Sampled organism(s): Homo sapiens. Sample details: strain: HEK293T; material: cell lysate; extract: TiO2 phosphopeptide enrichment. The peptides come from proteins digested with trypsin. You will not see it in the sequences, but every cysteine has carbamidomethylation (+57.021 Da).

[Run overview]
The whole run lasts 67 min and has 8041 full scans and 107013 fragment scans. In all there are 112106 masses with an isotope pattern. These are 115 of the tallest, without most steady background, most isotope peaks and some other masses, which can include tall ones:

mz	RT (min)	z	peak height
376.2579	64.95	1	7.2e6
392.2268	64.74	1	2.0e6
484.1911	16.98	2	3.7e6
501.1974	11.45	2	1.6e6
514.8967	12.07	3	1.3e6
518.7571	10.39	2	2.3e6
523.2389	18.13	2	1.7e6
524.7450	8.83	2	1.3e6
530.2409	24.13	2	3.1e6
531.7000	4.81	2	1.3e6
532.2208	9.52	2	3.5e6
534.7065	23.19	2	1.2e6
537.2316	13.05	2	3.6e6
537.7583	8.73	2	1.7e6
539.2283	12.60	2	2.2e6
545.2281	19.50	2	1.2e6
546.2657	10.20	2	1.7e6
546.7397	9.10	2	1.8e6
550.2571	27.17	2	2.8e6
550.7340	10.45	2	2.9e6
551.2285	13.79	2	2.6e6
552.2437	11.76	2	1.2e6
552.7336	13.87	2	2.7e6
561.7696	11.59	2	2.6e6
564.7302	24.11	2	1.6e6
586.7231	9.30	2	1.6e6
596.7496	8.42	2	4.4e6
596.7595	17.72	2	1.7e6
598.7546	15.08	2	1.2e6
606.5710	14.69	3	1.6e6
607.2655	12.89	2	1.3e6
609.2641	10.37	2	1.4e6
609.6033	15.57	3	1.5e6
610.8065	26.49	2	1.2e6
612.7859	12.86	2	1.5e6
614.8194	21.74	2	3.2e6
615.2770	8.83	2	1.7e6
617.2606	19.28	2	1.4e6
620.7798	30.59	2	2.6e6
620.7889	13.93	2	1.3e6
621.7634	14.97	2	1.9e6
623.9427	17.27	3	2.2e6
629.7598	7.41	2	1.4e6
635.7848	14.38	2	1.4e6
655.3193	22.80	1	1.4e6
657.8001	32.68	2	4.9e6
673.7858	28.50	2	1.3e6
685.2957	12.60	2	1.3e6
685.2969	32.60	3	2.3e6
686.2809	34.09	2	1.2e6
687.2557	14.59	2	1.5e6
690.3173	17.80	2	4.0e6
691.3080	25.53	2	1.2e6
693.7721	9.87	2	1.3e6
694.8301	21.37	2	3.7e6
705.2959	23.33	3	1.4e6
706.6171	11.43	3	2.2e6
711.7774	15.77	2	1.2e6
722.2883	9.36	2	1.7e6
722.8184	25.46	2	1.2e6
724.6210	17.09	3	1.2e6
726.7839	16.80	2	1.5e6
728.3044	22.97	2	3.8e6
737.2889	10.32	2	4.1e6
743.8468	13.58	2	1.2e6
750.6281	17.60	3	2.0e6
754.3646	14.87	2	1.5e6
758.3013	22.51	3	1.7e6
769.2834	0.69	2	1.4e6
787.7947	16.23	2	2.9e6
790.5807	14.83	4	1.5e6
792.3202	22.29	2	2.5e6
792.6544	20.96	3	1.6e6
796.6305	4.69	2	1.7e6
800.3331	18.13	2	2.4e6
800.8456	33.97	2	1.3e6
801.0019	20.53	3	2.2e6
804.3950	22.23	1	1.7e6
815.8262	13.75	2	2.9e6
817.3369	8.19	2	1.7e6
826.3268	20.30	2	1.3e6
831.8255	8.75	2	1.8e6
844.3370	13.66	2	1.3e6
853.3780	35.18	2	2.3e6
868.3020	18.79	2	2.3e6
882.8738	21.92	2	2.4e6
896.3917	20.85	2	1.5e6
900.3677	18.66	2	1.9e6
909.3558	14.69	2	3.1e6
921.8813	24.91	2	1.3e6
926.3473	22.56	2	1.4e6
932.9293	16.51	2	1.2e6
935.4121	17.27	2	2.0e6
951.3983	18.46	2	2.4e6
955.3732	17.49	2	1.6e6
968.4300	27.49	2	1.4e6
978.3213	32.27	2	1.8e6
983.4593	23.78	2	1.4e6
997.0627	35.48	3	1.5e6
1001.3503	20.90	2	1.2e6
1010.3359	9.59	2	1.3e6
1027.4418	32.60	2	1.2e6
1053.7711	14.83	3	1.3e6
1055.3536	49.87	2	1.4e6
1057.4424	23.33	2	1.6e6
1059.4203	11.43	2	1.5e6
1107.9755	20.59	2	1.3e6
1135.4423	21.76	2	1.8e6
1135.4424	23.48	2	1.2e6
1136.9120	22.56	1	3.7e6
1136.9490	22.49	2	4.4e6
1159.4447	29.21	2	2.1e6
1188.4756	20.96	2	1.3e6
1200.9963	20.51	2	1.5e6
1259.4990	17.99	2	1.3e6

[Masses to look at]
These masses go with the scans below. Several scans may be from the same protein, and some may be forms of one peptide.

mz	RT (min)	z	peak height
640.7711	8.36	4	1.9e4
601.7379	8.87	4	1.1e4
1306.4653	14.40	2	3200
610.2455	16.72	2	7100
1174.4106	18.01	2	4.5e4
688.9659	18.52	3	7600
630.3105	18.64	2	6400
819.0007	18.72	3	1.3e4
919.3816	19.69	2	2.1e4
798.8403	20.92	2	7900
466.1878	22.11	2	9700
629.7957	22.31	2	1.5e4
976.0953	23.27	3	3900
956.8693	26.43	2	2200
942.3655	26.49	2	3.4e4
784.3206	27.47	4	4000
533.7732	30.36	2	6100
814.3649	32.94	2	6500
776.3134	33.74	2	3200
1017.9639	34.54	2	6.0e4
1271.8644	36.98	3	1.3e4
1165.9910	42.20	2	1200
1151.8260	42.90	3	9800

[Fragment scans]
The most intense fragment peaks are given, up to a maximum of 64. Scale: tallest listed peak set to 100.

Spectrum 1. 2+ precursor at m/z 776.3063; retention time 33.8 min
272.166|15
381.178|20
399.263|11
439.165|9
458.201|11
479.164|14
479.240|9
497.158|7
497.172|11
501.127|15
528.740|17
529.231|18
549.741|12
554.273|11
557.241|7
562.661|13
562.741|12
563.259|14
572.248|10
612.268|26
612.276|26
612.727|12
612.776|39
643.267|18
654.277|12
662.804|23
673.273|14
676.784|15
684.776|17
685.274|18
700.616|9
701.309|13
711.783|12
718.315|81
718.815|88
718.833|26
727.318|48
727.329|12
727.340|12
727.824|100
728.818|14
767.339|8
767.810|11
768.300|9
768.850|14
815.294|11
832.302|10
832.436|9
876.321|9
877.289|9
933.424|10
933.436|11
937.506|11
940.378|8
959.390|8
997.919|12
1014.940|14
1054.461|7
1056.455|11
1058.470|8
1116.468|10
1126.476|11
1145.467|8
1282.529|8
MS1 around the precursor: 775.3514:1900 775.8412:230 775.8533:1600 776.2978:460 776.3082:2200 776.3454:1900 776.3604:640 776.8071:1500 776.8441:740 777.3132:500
Peptide: ETVS[Phospho]PPCFDEYK (confidence 0.90)
From: PR domain zinc finger protein 2 (PRDM2, Q13029)
Labelled peaks: 727.318 precursor-H3PO4^2, 612.776 y10-H3PO4^2+i, 612.276 y10-H3PO4^2, 662.804 y11-H3PO4^2, 701.309 y5, 711.783 y11^2, 562.741 y9-H3PO4^2, 940.378 y7-H2O, 497.158 b4

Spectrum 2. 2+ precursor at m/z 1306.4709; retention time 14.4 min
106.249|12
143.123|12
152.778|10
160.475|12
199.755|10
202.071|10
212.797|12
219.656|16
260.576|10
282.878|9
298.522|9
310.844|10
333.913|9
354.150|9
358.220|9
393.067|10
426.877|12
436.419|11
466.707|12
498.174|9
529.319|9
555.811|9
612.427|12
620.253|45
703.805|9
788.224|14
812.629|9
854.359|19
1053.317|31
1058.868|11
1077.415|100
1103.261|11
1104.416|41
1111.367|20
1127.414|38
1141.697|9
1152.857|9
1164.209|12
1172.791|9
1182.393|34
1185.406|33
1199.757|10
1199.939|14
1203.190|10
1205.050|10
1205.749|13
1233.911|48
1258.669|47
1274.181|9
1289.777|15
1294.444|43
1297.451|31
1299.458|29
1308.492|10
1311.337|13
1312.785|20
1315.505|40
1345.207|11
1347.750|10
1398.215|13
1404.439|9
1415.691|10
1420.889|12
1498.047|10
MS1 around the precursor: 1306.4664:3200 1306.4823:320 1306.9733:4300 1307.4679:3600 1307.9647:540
Peptide: GGGAGGNS[Phospho]DSDNLDSTDCNSESSSGGK (confidence 0.30); alternatively GGGAGGNSDS[Phospho]DNLDSTDCNSESSSGGK (confidence 0.25)
These differ only in where the modification sits.
From: Ankyrin repeat and KH domain-containing protein 1 (ANKHD1, Q8IWZ3), if the peptide is right
Labelled peaks (top candidate): 1127.414 y11, 1182.393 b13, 1185.406 y23^2, 1297.451 precursor-H2O^2

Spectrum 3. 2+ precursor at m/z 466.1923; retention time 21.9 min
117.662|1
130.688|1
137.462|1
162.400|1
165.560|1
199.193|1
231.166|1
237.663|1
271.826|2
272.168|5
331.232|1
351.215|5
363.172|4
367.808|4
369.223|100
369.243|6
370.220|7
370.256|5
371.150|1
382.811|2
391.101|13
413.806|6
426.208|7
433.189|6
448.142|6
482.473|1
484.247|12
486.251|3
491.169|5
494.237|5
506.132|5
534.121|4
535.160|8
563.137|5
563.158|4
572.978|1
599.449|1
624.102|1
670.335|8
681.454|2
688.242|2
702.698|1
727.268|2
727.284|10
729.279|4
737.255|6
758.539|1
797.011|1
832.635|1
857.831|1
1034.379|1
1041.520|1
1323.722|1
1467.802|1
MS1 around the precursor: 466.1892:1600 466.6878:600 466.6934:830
Peptide: GFY[Phospho]DPPR (confidence 0.98)
From: Heterogeneous nuclear ribonucleoprotein H3 (HNRNPH3, P31942)
Labelled peaks: 369.223 y3, 391.101 int FY[Phospho], 484.247 y4, 727.284 y5, 535.160 a4, 506.132 int FY[Phospho]D, 272.168 y2, 351.215 y3-H2O, 563.158 b4

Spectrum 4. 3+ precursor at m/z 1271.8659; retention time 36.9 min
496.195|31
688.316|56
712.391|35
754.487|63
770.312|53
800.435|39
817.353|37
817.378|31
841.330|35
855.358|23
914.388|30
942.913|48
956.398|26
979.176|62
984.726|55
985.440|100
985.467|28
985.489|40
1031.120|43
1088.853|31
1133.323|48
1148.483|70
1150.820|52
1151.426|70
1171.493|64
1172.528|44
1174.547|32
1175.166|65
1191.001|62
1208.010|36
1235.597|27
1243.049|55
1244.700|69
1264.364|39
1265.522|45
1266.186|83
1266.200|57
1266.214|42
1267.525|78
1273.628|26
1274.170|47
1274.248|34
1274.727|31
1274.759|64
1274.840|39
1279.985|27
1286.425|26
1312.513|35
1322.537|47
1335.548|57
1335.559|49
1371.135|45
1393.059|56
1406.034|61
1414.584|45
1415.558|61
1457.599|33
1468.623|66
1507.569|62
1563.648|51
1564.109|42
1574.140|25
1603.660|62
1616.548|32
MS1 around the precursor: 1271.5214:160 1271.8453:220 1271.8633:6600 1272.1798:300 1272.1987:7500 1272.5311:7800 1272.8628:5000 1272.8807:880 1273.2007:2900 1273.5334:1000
Peptide: QLEDILSTY[Phospho]CVDNNQGGPGEDGAQGEPAEPEDAEK isolated at M+1 (confidence 0.50); alternatively QLEDILS[Phospho]TYCVDNNQGGPGEDGAQGEPAEPEDAEK isolated at M+1 (confidence 0.05)
These differ only in where the modification sits.
From: Alpha-taxilin (TXLNA, P40222), if the peptide is right
Labelled peaks (top candidate): 985.440 y9, 1148.483 y23^2, 1171.493 y11, 1507.569 y28^2, 1335.548 y26^2, 688.316 y6, 1265.522 precursor-H2O^3, 817.353 y7, 712.391 b6

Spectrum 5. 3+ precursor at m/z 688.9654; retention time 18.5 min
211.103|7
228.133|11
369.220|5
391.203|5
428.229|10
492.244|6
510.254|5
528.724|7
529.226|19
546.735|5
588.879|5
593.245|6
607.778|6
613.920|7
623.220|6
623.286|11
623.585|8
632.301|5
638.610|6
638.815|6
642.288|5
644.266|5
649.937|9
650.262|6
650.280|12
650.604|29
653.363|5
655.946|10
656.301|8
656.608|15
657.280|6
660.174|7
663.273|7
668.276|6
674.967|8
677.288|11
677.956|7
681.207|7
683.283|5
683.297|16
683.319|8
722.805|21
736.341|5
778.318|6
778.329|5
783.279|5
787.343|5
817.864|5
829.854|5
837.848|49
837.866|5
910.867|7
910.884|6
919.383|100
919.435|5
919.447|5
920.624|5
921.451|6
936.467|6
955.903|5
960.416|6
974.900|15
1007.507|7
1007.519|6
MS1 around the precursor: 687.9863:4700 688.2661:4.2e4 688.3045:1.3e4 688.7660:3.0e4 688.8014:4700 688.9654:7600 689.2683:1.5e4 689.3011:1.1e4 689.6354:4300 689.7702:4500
Peptide: VQYTETEPYHNY[Phospho]RER (confidence 0.45); alternatively VQYTETEPY[Phospho]HNYRER (confidence 0.40)
These differ only in where the modification sits.
From: Zinc finger CCCH domain-containing protein 18 (ZC3H18, Q86VM9)
Labelled peaks (top candidate): 919.383 y13^2, 837.848 y12^2, 722.805 y10^2, 974.900 y14-NH3^2, 228.133 b2, 655.946 y14^3, 656.301 precursor-H3PO4^3, 663.273 y9-H2O^2, 910.867 y13-NH3^2, 778.318 y11-H2O^2, 492.244 b4, 683.283 precursor-NH3^3, 391.203 b3

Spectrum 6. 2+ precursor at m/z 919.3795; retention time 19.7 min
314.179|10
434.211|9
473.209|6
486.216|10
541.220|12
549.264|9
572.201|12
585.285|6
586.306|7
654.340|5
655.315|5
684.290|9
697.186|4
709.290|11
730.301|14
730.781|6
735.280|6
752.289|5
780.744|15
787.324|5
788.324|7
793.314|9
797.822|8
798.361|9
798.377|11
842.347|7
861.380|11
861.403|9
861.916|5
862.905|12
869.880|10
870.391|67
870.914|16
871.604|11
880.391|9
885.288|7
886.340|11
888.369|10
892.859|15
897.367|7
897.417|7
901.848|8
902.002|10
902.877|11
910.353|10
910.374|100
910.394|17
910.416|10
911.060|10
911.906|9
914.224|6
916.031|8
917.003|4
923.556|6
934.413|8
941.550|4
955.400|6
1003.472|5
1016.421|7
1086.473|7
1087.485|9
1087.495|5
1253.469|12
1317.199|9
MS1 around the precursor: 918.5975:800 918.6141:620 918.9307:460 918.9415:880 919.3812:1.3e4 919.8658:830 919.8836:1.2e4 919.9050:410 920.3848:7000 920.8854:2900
Peptide: ENVELS[Phospho]PTTGHCNSGR (confidence 0.85)
From: Neurofibromin (NF1, P21359)
Labelled peaks: 910.374 precursor-H2O^2, 870.391 precursor-H3PO4^2, 730.301 y6, 1253.469 y11, 888.369 y8, 1087.485 y10+i, 1086.473 y10, 585.285 b5, 752.289 b6, 787.324 y7

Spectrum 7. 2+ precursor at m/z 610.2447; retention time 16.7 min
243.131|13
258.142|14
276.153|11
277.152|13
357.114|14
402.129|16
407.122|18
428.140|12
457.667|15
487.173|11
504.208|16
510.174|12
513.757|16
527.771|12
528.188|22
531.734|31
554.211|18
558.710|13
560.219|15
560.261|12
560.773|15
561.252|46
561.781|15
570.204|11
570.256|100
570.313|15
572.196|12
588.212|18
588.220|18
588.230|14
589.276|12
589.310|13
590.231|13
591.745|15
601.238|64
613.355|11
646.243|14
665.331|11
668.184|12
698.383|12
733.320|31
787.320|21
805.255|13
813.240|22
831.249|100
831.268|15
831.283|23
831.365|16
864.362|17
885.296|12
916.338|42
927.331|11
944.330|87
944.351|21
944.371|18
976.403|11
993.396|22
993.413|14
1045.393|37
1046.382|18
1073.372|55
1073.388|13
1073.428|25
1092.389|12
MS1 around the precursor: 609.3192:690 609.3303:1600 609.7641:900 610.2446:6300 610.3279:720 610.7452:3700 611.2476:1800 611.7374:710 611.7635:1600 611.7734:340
Peptide: SRY[Phospho]TY[Phospho]LEK (confidence 0.95)
From: Ubiquitin carboxyl-terminal hydrolase 7 (USP7, Q93009)
Labelled peaks: 831.249 b5, 944.330 b6, 601.238 precursor-H2O^2, 1073.372 b7, 561.252 precursor-H3PO4^2, 916.338 a6, 733.320 y5, 528.188 b7-H2O^2, 813.240 b5-H2O, 407.122 b5-H2O^2, 588.220 b4, 560.219 a4, 258.142 y2-H2O, 276.153 y2, 487.173 b3, 570.204 b4-H2O

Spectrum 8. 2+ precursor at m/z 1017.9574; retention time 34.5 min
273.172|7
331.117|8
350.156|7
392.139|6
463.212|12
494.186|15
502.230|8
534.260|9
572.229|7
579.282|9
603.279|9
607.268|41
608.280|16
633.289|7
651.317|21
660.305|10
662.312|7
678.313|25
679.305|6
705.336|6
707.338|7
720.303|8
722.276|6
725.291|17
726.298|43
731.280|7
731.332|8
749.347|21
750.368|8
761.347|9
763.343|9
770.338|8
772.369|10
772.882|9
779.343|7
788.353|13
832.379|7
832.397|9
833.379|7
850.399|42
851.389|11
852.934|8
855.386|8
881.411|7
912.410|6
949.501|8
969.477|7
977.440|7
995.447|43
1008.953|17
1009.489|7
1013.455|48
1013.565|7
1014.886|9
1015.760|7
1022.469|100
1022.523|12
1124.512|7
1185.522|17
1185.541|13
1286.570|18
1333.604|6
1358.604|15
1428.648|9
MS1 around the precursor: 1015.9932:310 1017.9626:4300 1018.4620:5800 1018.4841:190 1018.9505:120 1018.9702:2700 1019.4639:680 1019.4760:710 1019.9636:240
Peptide: GSEGYLAATYPTVGQTS[Phospho]PR (confidence 0.80); alternatively GSEGYLAATYPTVGQT[Phospho]SPR (confidence 0.10)
These differ only in where the modification sits.
From: Neurofibromin (NF1, P21359)
Labelled peaks (top candidate): 1022.469 y9, 1013.455 b10, 995.447 b10-H2O, 850.399 b9, 607.268 b6, 678.313 b7, 749.347 b8, 1286.570 y11, 1185.522 y10, 725.291 y6, 1008.953 precursor-H2O^2, 494.186 b5, 660.305 b7-H2O, 1428.648 y13, 731.332 b8-H2O, 833.379 b9-H2O+i, 832.379 b9-H2O, 881.411 y16^2, 679.305 y12^2

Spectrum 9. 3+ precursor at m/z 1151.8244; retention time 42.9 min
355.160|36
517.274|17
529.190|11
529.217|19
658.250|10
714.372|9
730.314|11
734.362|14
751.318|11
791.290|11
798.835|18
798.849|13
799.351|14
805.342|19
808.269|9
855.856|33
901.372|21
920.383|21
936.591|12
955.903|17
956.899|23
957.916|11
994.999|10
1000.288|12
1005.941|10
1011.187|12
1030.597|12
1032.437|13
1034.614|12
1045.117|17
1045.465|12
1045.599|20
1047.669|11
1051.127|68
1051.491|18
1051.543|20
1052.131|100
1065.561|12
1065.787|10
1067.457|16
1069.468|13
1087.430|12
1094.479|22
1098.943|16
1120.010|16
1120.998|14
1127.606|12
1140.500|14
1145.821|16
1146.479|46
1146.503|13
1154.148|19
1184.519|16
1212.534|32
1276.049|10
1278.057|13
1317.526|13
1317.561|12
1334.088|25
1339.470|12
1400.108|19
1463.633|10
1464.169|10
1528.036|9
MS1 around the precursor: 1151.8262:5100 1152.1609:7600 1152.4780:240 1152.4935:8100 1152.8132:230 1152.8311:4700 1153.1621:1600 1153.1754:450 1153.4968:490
Peptide: [Acetyl]-MEPEQMLEGQTQVAENPHSEY[Phospho]GLTDNVER (confidence 0.90)
From: Protein dpy-30 homolog (DPY30, Q9C005)
Labelled peaks: 1051.127 y27^3, 1146.479 y9, 355.160 int PEQ, 855.856 y14^2, 1212.534 y21^2, 901.372 b7, 920.383 y15^2, 798.835 y13^2, 517.274 y4, 955.903 y16^2, 1145.821 precursor-H2O^3, 1069.468 y18^2, 1087.430 b9, 529.190 b4

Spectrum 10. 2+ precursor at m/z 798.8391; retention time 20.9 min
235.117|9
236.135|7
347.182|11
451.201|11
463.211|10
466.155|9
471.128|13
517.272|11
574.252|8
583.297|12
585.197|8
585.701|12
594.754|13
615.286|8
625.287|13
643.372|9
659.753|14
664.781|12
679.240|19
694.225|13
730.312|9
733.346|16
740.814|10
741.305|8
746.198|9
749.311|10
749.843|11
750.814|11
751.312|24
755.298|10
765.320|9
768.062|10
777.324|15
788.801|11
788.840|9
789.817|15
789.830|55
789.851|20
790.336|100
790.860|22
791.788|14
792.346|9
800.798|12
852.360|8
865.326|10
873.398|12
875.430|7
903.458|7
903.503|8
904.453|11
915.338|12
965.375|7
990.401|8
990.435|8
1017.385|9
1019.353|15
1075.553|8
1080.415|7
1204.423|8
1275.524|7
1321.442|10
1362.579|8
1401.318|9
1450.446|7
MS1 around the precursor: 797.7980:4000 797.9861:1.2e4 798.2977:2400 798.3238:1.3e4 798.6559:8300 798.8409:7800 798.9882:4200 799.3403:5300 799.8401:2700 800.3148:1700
Peptide: PHSEY[Phospho]GLTDNVER (confidence 0.98)
From: Protein dpy-30 homolog (DPY30, Q9C005)
Labelled peaks: 790.336 precursor-NH3^2, 789.830 precursor-H2O^2, 733.346 y6, 694.225 b5, 517.272 y4, 749.843 precursor-H3PO4^2, 451.201 b4, 235.117 b2, 1362.579 y11, 741.305 y12-H2O^2, 1080.415 b9, 965.375 b8, 1275.524 y10, 903.458 y8

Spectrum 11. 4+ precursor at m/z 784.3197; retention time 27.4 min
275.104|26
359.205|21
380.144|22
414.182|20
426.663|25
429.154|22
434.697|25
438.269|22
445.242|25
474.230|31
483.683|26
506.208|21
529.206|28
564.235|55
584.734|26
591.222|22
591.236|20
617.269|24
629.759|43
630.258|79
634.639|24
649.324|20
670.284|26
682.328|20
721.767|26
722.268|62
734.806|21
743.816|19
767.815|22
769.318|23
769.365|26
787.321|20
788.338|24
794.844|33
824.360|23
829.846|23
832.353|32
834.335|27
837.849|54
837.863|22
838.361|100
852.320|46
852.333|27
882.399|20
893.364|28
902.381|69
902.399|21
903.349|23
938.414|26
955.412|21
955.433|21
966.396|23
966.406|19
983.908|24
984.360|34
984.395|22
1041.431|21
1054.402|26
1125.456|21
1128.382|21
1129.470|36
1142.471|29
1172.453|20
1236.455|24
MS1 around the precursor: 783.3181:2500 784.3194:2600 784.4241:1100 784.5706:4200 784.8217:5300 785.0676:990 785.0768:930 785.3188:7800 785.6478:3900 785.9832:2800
Peptide: RTS[Phospho]PSDGAMANYESTEVMGDGESAHDSPR (confidence 0.65); alternatively RTSPS[Phospho]DGAMANYESTEVMGDGESAHDSPR (confidence 0.20); alternatively RT[Phospho]SPSDGAMANYESTEVMGDGESAHDSPR (confidence 0.05)
These differ only in where the modification sits.
From: Isoform 2 of GTPase-activating protein and VPS9 domain-containing protein 1 (GAPVD1, Q14C86-2) (or a close relative)
Labelled peaks (top candidate): 902.381 y17^2, 722.268 b13-NH3^2, 564.235 y11^2, 837.849 y16^2, 852.320 b8, 629.759 y12^2, 474.230 y4, 893.364 y17-H2O^2, 670.284 y13-H2O^2, 938.414 y9-NH3, 769.365 y7, 1054.402 b10, 584.734 b11^2, 721.767 b13-H2O^2, 426.663 b8^2, 617.269 b12-H3PO4^2, 983.908 y18^2, 591.222 b5-H2O, 380.144 int YES, 1041.431 b20-H3PO4^2, 359.205 y3, 955.412 b18-H3PO4^2, 955.433 y9, 734.806 y14-H2O^2, 682.328 y6, 743.816 y14^2

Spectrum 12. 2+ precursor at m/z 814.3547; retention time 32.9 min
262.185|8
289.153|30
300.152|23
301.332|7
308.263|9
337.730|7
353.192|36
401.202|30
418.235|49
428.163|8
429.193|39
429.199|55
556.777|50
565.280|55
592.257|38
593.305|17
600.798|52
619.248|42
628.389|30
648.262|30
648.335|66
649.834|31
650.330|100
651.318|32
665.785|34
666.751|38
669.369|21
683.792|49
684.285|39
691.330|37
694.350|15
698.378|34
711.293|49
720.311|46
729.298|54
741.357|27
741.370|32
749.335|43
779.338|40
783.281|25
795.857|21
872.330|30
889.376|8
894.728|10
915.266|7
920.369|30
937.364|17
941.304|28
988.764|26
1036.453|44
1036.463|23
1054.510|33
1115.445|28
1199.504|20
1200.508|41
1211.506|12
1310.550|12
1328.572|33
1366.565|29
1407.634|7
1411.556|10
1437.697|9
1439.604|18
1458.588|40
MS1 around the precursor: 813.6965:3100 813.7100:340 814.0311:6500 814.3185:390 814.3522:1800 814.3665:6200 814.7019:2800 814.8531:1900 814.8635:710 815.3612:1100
Peptide: AVEEYVY[Phospho]EFRDK (confidence 0.99)
From: Heat shock protein 105 kDa (HSPH1, Q92598)
Labelled peaks: 429.199 b4, 729.298 y10^2, 418.235 y3, 683.792 b10^2, 720.311 y10-H2O^2, 1036.453 y7, 592.257 b5, 691.330 b6, 1328.572 y9, 401.202 a4, 920.369 y6-NH3, 1366.565 b10, 300.152 b3, 1199.504 y8, 1439.604 y10-H2O, 937.364 y6, 694.350 y5, 1310.550 y9-H2O

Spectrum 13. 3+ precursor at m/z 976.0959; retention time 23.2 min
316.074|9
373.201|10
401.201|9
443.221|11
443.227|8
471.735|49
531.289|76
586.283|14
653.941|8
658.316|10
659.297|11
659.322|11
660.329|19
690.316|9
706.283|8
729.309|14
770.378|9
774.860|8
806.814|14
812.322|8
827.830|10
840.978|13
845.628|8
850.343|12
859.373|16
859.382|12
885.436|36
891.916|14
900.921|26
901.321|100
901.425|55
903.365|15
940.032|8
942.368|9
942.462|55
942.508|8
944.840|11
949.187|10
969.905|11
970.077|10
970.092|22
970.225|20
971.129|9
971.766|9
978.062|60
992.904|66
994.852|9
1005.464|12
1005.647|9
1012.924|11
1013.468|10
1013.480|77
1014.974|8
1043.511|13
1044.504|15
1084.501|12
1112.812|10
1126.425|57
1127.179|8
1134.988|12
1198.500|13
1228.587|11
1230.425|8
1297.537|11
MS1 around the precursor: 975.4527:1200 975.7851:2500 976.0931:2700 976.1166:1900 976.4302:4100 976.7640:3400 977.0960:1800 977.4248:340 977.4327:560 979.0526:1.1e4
Peptide: VTEAPCY[Phospho]PGAPSTEASGQTGPQEPTSAR (confidence 0.90)
From: Alpha-taxilin (TXLNA, P40222)
Labelled peaks: 901.321 b7, 1013.480 y21^2, 531.289 y5, 1126.425 b10, 901.425 y18^2+i, 942.462 y9, 471.735 y9^2, 885.436 y8, 900.921 y18^2, 970.092 precursor-H2O^3, 660.329 y6, 891.916 y18-H2O^2, 586.283 y11^2, 1043.511 y10, 1134.988 y22^2, 1228.587 y12, 658.316 y13^2, 770.378 y7-H2O, 401.201 b4, 443.227 y8^2

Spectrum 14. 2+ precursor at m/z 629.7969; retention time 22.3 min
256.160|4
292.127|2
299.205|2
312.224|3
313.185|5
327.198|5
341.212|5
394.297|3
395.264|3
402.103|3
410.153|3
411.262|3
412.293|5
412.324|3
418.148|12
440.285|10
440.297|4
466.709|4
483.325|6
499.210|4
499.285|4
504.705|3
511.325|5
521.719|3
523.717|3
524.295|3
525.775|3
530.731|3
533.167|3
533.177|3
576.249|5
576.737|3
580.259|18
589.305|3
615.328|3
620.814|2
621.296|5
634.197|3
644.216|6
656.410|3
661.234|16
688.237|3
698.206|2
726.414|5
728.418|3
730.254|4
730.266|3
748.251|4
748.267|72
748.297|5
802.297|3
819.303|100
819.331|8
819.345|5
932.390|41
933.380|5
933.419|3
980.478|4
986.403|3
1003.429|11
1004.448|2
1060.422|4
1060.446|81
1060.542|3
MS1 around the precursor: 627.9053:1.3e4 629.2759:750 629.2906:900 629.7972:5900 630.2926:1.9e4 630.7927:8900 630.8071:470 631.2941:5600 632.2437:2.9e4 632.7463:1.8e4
Peptide: VVGALASQDY[Phospho]R (confidence 0.99)
From: Ataxin-1-like (ATXN1L, P0C7T5)
Labelled peaks: 819.303 y6, 1060.446 y9, 748.267 y5, 932.390 y7, 580.259 y10^2, 661.234 y4, 418.148 y2, 1003.429 y8, 440.285 b5, 644.216 y4-NH3, 412.293 a5, 511.325 b6, 313.185 int GALA, 327.198 b4, 726.414 b8, 730.254 y5-H2O, 530.731 y9^2, 986.403 y8-NH3, 521.719 y9-H2O^2, 410.153 y6^2, 533.177 y3

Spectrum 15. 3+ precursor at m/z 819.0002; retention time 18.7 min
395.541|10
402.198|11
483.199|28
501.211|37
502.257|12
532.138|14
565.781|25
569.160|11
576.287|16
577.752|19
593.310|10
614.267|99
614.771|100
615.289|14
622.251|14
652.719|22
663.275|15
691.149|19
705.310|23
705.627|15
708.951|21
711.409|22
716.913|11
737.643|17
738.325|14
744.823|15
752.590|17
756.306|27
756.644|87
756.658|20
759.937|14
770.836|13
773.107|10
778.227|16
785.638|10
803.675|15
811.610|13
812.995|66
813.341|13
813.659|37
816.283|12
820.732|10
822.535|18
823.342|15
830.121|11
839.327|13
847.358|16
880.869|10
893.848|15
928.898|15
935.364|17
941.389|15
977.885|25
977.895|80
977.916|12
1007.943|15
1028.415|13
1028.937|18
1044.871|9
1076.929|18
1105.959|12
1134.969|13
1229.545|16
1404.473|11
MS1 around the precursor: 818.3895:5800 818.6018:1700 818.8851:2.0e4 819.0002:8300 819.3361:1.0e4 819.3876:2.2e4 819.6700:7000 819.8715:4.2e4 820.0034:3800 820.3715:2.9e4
Peptide: no confident match

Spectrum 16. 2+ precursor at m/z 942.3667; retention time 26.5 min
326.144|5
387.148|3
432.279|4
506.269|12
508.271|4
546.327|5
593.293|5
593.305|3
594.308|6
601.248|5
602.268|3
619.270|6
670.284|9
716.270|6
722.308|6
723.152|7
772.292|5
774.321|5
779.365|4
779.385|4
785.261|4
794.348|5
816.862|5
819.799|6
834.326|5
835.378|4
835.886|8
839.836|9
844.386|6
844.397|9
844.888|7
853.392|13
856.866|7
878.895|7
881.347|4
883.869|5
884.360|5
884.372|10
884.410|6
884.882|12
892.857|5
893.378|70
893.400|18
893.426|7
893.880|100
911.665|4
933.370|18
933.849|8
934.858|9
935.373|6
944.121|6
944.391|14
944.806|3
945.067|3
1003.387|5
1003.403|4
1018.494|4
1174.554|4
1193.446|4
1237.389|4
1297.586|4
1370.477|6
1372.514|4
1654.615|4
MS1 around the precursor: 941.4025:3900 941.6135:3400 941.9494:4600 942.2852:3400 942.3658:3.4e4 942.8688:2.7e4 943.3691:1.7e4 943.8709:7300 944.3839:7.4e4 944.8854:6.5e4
Peptide: THSTSSS[Phospho]LGS[Phospho]GESPFSR (confidence 0.80); alternatively THSTSS[Phospho]SLGS[Phospho]GESPFSR (confidence 0.05); alternatively THSTS[Phospho]SSLGS[Phospho]GESPFSR (confidence 0.05)
These differ only in where the modification sits.
From: Protein NDRG3 (NDRG3, Q9UGV2)
Labelled peaks (top candidate): 893.880 precursor-H3PO4^2+i, 893.378 precursor-H3PO4^2, 933.370 precursor-H2O^2, 506.269 y4, 670.284 b7-H3PO4, 933.849 precursor-NH3^2, 1370.477 y12, 326.144 b3, 774.321 y15-H3PO4^2, 601.248 b6, 1003.387 y9, 1193.446 b12-H3PO4, 1018.494 y10-H3PO4, 881.347 b8, 779.365 y7, 593.305 y5

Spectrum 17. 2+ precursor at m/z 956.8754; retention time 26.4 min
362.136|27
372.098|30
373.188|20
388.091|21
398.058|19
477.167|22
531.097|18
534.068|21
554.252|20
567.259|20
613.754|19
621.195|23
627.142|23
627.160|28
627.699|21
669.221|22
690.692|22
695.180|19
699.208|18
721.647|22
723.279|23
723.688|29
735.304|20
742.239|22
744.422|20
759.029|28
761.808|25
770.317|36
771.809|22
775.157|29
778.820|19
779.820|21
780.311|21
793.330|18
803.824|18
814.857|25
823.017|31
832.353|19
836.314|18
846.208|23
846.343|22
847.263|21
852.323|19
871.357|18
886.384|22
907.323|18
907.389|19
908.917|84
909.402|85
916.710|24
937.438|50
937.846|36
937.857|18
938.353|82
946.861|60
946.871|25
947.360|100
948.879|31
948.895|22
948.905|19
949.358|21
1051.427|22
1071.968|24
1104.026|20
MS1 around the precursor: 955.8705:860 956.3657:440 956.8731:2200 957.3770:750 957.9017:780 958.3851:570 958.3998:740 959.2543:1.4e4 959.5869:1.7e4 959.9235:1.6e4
Peptide: YIS[Phospho]ENCETSTMNIDR (confidence 0.85)
From: Histone-lysine N-methyltransferase EHMT2 (EHMT2, Q96KQ7)
Labelled peaks: 937.438 y8, 669.221 b5-H2O, 847.263 b6, 735.304 y12^2, 613.754 y10^2

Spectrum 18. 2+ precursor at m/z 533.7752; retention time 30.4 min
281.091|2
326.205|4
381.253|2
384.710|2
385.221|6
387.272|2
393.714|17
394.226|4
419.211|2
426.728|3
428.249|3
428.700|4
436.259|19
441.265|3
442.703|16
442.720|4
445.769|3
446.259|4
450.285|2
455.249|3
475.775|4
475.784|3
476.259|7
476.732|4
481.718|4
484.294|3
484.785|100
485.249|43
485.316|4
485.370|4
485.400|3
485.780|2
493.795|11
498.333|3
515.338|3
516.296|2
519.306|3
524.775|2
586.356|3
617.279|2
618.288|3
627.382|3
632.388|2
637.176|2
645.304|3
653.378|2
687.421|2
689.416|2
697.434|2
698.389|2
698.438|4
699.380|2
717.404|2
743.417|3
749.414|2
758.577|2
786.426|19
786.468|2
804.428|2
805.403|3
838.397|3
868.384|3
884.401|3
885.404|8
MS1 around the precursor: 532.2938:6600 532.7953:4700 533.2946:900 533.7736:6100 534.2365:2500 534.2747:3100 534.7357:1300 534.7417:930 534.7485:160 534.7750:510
Peptide: DRLS[Phospho]QVLR (confidence 0.99)
From: Endoplasmic reticulum transmembrane helix translocase (ATP13A1, Q9HD20)
Labelled peaks: 484.785 precursor-H3PO4^2, 476.259 y7^2, 385.221 b3, 515.338 y4, 697.434 y6-H3PO4, 524.775 precursor-H2O^2, 387.272 y3

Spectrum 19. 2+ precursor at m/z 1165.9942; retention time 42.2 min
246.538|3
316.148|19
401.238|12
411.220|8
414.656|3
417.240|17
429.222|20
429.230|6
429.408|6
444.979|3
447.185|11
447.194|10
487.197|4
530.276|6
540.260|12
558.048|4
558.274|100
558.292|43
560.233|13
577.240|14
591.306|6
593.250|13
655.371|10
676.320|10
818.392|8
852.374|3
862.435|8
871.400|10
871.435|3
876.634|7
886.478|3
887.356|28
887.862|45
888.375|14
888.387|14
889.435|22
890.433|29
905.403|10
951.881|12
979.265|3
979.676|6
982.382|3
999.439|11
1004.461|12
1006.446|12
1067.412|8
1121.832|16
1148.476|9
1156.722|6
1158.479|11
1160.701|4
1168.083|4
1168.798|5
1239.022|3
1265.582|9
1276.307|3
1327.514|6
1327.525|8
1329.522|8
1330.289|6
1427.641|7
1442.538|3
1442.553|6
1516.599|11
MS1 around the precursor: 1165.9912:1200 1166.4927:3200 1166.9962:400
Peptide: DTVLEPYADPYYDY[Phospho]EIER (confidence 0.55); alternatively DTVLEPYADPYY[Phospho]DYEIER (confidence 0.40)
These differ only in where the modification sits.
From: Zinc finger CCCH domain-containing protein 18 (ZC3H18, Q86VM9)
Labelled peaks (top candidate): 558.274 b5, 887.862 y13^2+i, 887.356 y13^2, 889.435 b8, 316.148 b3, 417.240 y3, 1004.461 b9, 951.881 y14^2, 401.238 a4, 540.260 b5-H2O, 447.185 int PYAD, 818.392 b7, 1067.412 y7, 1327.525 y9, 411.220 b4-H2O, 1427.641 b12, 1442.553 y10, 429.230 b4, 871.435 b8-H2O

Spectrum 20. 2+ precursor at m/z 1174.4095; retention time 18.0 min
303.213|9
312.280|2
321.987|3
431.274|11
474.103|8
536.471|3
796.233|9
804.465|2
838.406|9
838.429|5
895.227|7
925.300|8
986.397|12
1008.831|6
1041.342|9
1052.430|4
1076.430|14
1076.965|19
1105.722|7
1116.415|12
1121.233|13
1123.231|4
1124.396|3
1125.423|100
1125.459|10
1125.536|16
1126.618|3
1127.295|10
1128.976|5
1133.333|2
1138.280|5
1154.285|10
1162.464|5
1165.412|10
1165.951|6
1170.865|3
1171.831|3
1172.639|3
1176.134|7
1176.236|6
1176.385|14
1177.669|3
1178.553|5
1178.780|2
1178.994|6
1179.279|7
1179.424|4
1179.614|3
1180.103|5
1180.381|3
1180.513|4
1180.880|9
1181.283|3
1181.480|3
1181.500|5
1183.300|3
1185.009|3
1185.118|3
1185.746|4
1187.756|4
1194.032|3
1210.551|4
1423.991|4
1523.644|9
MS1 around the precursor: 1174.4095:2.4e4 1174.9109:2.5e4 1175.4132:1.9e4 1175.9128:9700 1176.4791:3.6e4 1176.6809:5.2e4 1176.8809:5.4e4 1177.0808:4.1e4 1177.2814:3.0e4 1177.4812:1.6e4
Peptide: S[Phospho]LDSDES[Phospho]EDEEDDYQQKR (confidence 0.70); alternatively S[Phospho]LDS[Phospho]DESEDEEDDYQQKR (confidence 0.10); alternatively SLDS[Phospho]DES[Phospho]EDEEDDYQQKR (confidence 0.05)
These differ only in where the modification sits.
From: 28 kDa heat- and acid-stable phosphoprotein (PDAP1, Q13442)
Labelled peaks (top candidate): 1125.423 precursor-H3PO4^2, 431.274 y3, 1165.412 precursor-H2O^2, 1523.644 y12-H3PO4, 303.213 y2, 796.233 b7-H3PO4, 925.300 b8-H3PO4, 1138.280 b9, 1210.551 y9

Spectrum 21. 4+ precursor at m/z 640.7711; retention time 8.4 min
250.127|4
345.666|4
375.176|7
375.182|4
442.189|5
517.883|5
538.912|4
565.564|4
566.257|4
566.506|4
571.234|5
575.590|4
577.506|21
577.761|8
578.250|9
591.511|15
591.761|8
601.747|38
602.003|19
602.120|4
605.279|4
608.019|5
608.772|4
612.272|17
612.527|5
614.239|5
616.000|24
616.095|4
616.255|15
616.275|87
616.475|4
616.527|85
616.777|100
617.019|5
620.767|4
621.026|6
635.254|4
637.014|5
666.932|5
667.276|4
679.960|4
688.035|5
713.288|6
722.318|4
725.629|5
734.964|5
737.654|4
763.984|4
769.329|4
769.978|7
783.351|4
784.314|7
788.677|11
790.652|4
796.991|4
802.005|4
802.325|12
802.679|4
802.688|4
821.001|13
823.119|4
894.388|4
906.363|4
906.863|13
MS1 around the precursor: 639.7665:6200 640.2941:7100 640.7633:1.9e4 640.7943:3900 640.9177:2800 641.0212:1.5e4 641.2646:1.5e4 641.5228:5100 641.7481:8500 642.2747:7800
Peptide: VGPGNHGTEGSGGERHS[Phospho]DTDSDRR (confidence 0.50); alternatively VGPGNHGTEGS[Phospho]GGERHSDTDSDRR (confidence 0.20); alternatively VGPGNHGT[Phospho]EGSGGERHSDTDSDRR (confidence 0.15)
These differ only in where the modification sits.
From: Translocation protein SEC62 (SEC62, Q99442)
Labelled peaks (top candidate): 616.777 precursor-H3PO4^4+2i, 616.275 precursor-H3PO4^4, 616.527 precursor-H3PO4^4+i, 601.747 y22^4, 602.003 y22^4+i, 821.001 y23^3, 784.314 y13^2, 571.234 y15^3, 666.932 y18^3, 442.189 y10^3, 614.239 y16^3, 375.182 y6^2, 802.005 y22^3, 906.363 b18^2

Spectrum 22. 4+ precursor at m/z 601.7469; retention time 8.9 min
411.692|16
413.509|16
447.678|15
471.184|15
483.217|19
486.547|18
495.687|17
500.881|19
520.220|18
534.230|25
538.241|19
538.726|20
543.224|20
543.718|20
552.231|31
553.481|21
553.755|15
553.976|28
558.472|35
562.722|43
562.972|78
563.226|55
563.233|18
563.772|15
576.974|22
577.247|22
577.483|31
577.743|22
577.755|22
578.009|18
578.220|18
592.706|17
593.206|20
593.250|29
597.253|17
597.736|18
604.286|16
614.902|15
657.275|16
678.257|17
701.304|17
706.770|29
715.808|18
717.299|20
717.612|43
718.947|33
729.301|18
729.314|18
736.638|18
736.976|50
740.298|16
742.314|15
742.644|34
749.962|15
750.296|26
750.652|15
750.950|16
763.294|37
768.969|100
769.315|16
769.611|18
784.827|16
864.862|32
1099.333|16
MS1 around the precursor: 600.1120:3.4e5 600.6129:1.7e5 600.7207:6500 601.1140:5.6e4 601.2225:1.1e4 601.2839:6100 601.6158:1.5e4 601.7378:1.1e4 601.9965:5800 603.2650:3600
Peptide: VGPGNHGTEGSGGERHS[Phospho]DTDSDR (confidence 0.60); alternatively VGPGNHGTEGS[Phospho]GGERHSDTDSDR (confidence 0.15); alternatively VGPGNHGTEGSGGERHSDTDS[Phospho]DR (confidence 0.10)
These differ only in where the modification sits.
From: Translocation protein SEC62 (SEC62, Q99442)
Labelled peaks (top candidate): 768.969 y22^3, 562.972 y21^4+i, 563.226 y21^4+2i, 562.722 y21^4, 717.612 y20^3, 593.250 y5, 750.296 y21^3+i, 577.247 precursor-H3PO4^4, 729.301 y14-H3PO4^2, 657.275 y12-H3PO4^2, 614.902 y17^3, 749.962 y21^3, 471.184 y12^3

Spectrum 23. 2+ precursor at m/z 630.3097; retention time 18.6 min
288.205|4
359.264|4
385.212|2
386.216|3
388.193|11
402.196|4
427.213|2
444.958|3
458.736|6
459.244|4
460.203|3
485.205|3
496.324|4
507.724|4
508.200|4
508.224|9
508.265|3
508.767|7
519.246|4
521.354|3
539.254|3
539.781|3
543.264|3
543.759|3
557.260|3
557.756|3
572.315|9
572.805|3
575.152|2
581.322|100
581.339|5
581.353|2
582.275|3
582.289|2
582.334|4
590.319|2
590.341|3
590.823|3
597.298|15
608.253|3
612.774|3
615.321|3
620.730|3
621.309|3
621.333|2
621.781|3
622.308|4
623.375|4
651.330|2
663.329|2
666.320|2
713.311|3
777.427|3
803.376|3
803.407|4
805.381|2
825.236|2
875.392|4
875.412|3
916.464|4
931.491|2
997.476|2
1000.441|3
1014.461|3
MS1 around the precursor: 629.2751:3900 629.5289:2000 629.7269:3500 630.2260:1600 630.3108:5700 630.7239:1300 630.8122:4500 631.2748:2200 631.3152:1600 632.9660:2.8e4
Peptide: LRDPDS[Phospho]HIVK (confidence 0.99)
From: KIF-binding protein (KIFBP, Q96EK5)
Labelled peaks: 581.322 precursor-H3PO4^2, 597.298 b5, 458.736 b8-H3PO4^2, 496.324 y4, 359.264 y3, 916.464 b8-H3PO4, 507.724 b8^2, 402.196 b7-H3PO4^2, 508.265 b9-H3PO4^2, 803.376 b7-H3PO4, 557.756 b9^2+i, 777.427 y7-H3PO4, 621.309 precursor-H2O^2, 875.412 y7, 557.260 b9^2, 666.320 b6-H3PO4, 385.212 b3, 663.329 y5

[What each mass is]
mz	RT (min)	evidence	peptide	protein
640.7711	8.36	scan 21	VGPGNHGTEGSGGERHS[Phospho]DTDSDRR (site uncertain)	SEC62
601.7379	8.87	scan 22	VGPGNHGTEGSGGERHS[Phospho]DTDSDR (site uncertain)	SEC62
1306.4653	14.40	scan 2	GGGAGGNS[Phospho]DSDNLDSTDCNSESSSGGK (only a guess)	ANKHD1, if the peptide is right
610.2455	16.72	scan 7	SRY[Phospho]TY[Phospho]LEK	USP7
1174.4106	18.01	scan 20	S[Phospho]LDSDES[Phospho]EDEEDDYQQKR (site uncertain)	PDAP1
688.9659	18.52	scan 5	VQYTETEPYHNY[Phospho]RER (site uncertain)	ZC3H18
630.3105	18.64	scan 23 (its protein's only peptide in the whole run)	LRDPDS[Phospho]HIVK	KIFBP (rests on one peptide)
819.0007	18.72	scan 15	unknown	-
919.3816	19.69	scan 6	ENVELS[Phospho]PTTGHCNSGR	NF1
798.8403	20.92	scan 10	PHSEY[Phospho]GLTDNVER	DPY30
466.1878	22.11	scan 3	GFY[Phospho]DPPR	HNRNPH3
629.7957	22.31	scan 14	VVGALASQDY[Phospho]R	ATXN1L
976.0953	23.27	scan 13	VTEAPCY[Phospho]PGAPSTEASGQTGPQEPTSAR	TXLNA
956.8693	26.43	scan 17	YIS[Phospho]ENCETSTMNIDR	EHMT2
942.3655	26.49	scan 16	THSTSSS[Phospho]LGS[Phospho]GESPFSR (site uncertain)	NDRG3
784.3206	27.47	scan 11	RTS[Phospho]PSDGAMANYESTEVMGDGESAHDSPR (site uncertain)	GAPVD1 (or a close relative)
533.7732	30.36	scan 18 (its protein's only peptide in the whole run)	DRLS[Phospho]QVLR	ATP13A1 (rests on one peptide)
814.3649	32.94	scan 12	AVEEYVY[Phospho]EFRDK	HSPH1
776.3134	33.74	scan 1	ETVS[Phospho]PPCFDEYK	PRDM2
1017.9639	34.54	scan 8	GSEGYLAATYPTVGQTS[Phospho]PR (site uncertain)	NF1
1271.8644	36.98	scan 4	QLEDILSTY[Phospho]CVDNNQGGPGEDGAQGEPAEPEDAEK isolated at M+1 (uncertain)	TXLNA, if the peptide is right
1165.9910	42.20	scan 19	DTVLEPYADPYYDY[Phospho]EIER (site uncertain)	ZC3H18
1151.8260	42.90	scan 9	[Acetyl]-MEPEQMLEGQTQVAENPHSEY[Phospho]GLTDNVER	DPY30

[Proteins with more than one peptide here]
- Scans 5 and 19: 2 peptides of Zinc finger CCCH domain-containing protein 18 (ZC3H18, Q86VM9). These scans cover residues 361-378 and 390-404 of its 953 residues.
- Scans 6 and 8: 2 peptides of Neurofibromin (NF1, P21359). These scans cover residues 2499-2517 and 2797-2812 of its 2839 residues.
- Scans 9 and 10: 2 peptides of Protein dpy-30 homolog (DPY30, Q9C005). These scans cover residues 1-29 of its 99 residues.
- Scans 21 and 22: 2 peptides of Translocation protein SEC62 (SEC62, Q99442). These scans cover residues 325-348 of its 399 residues.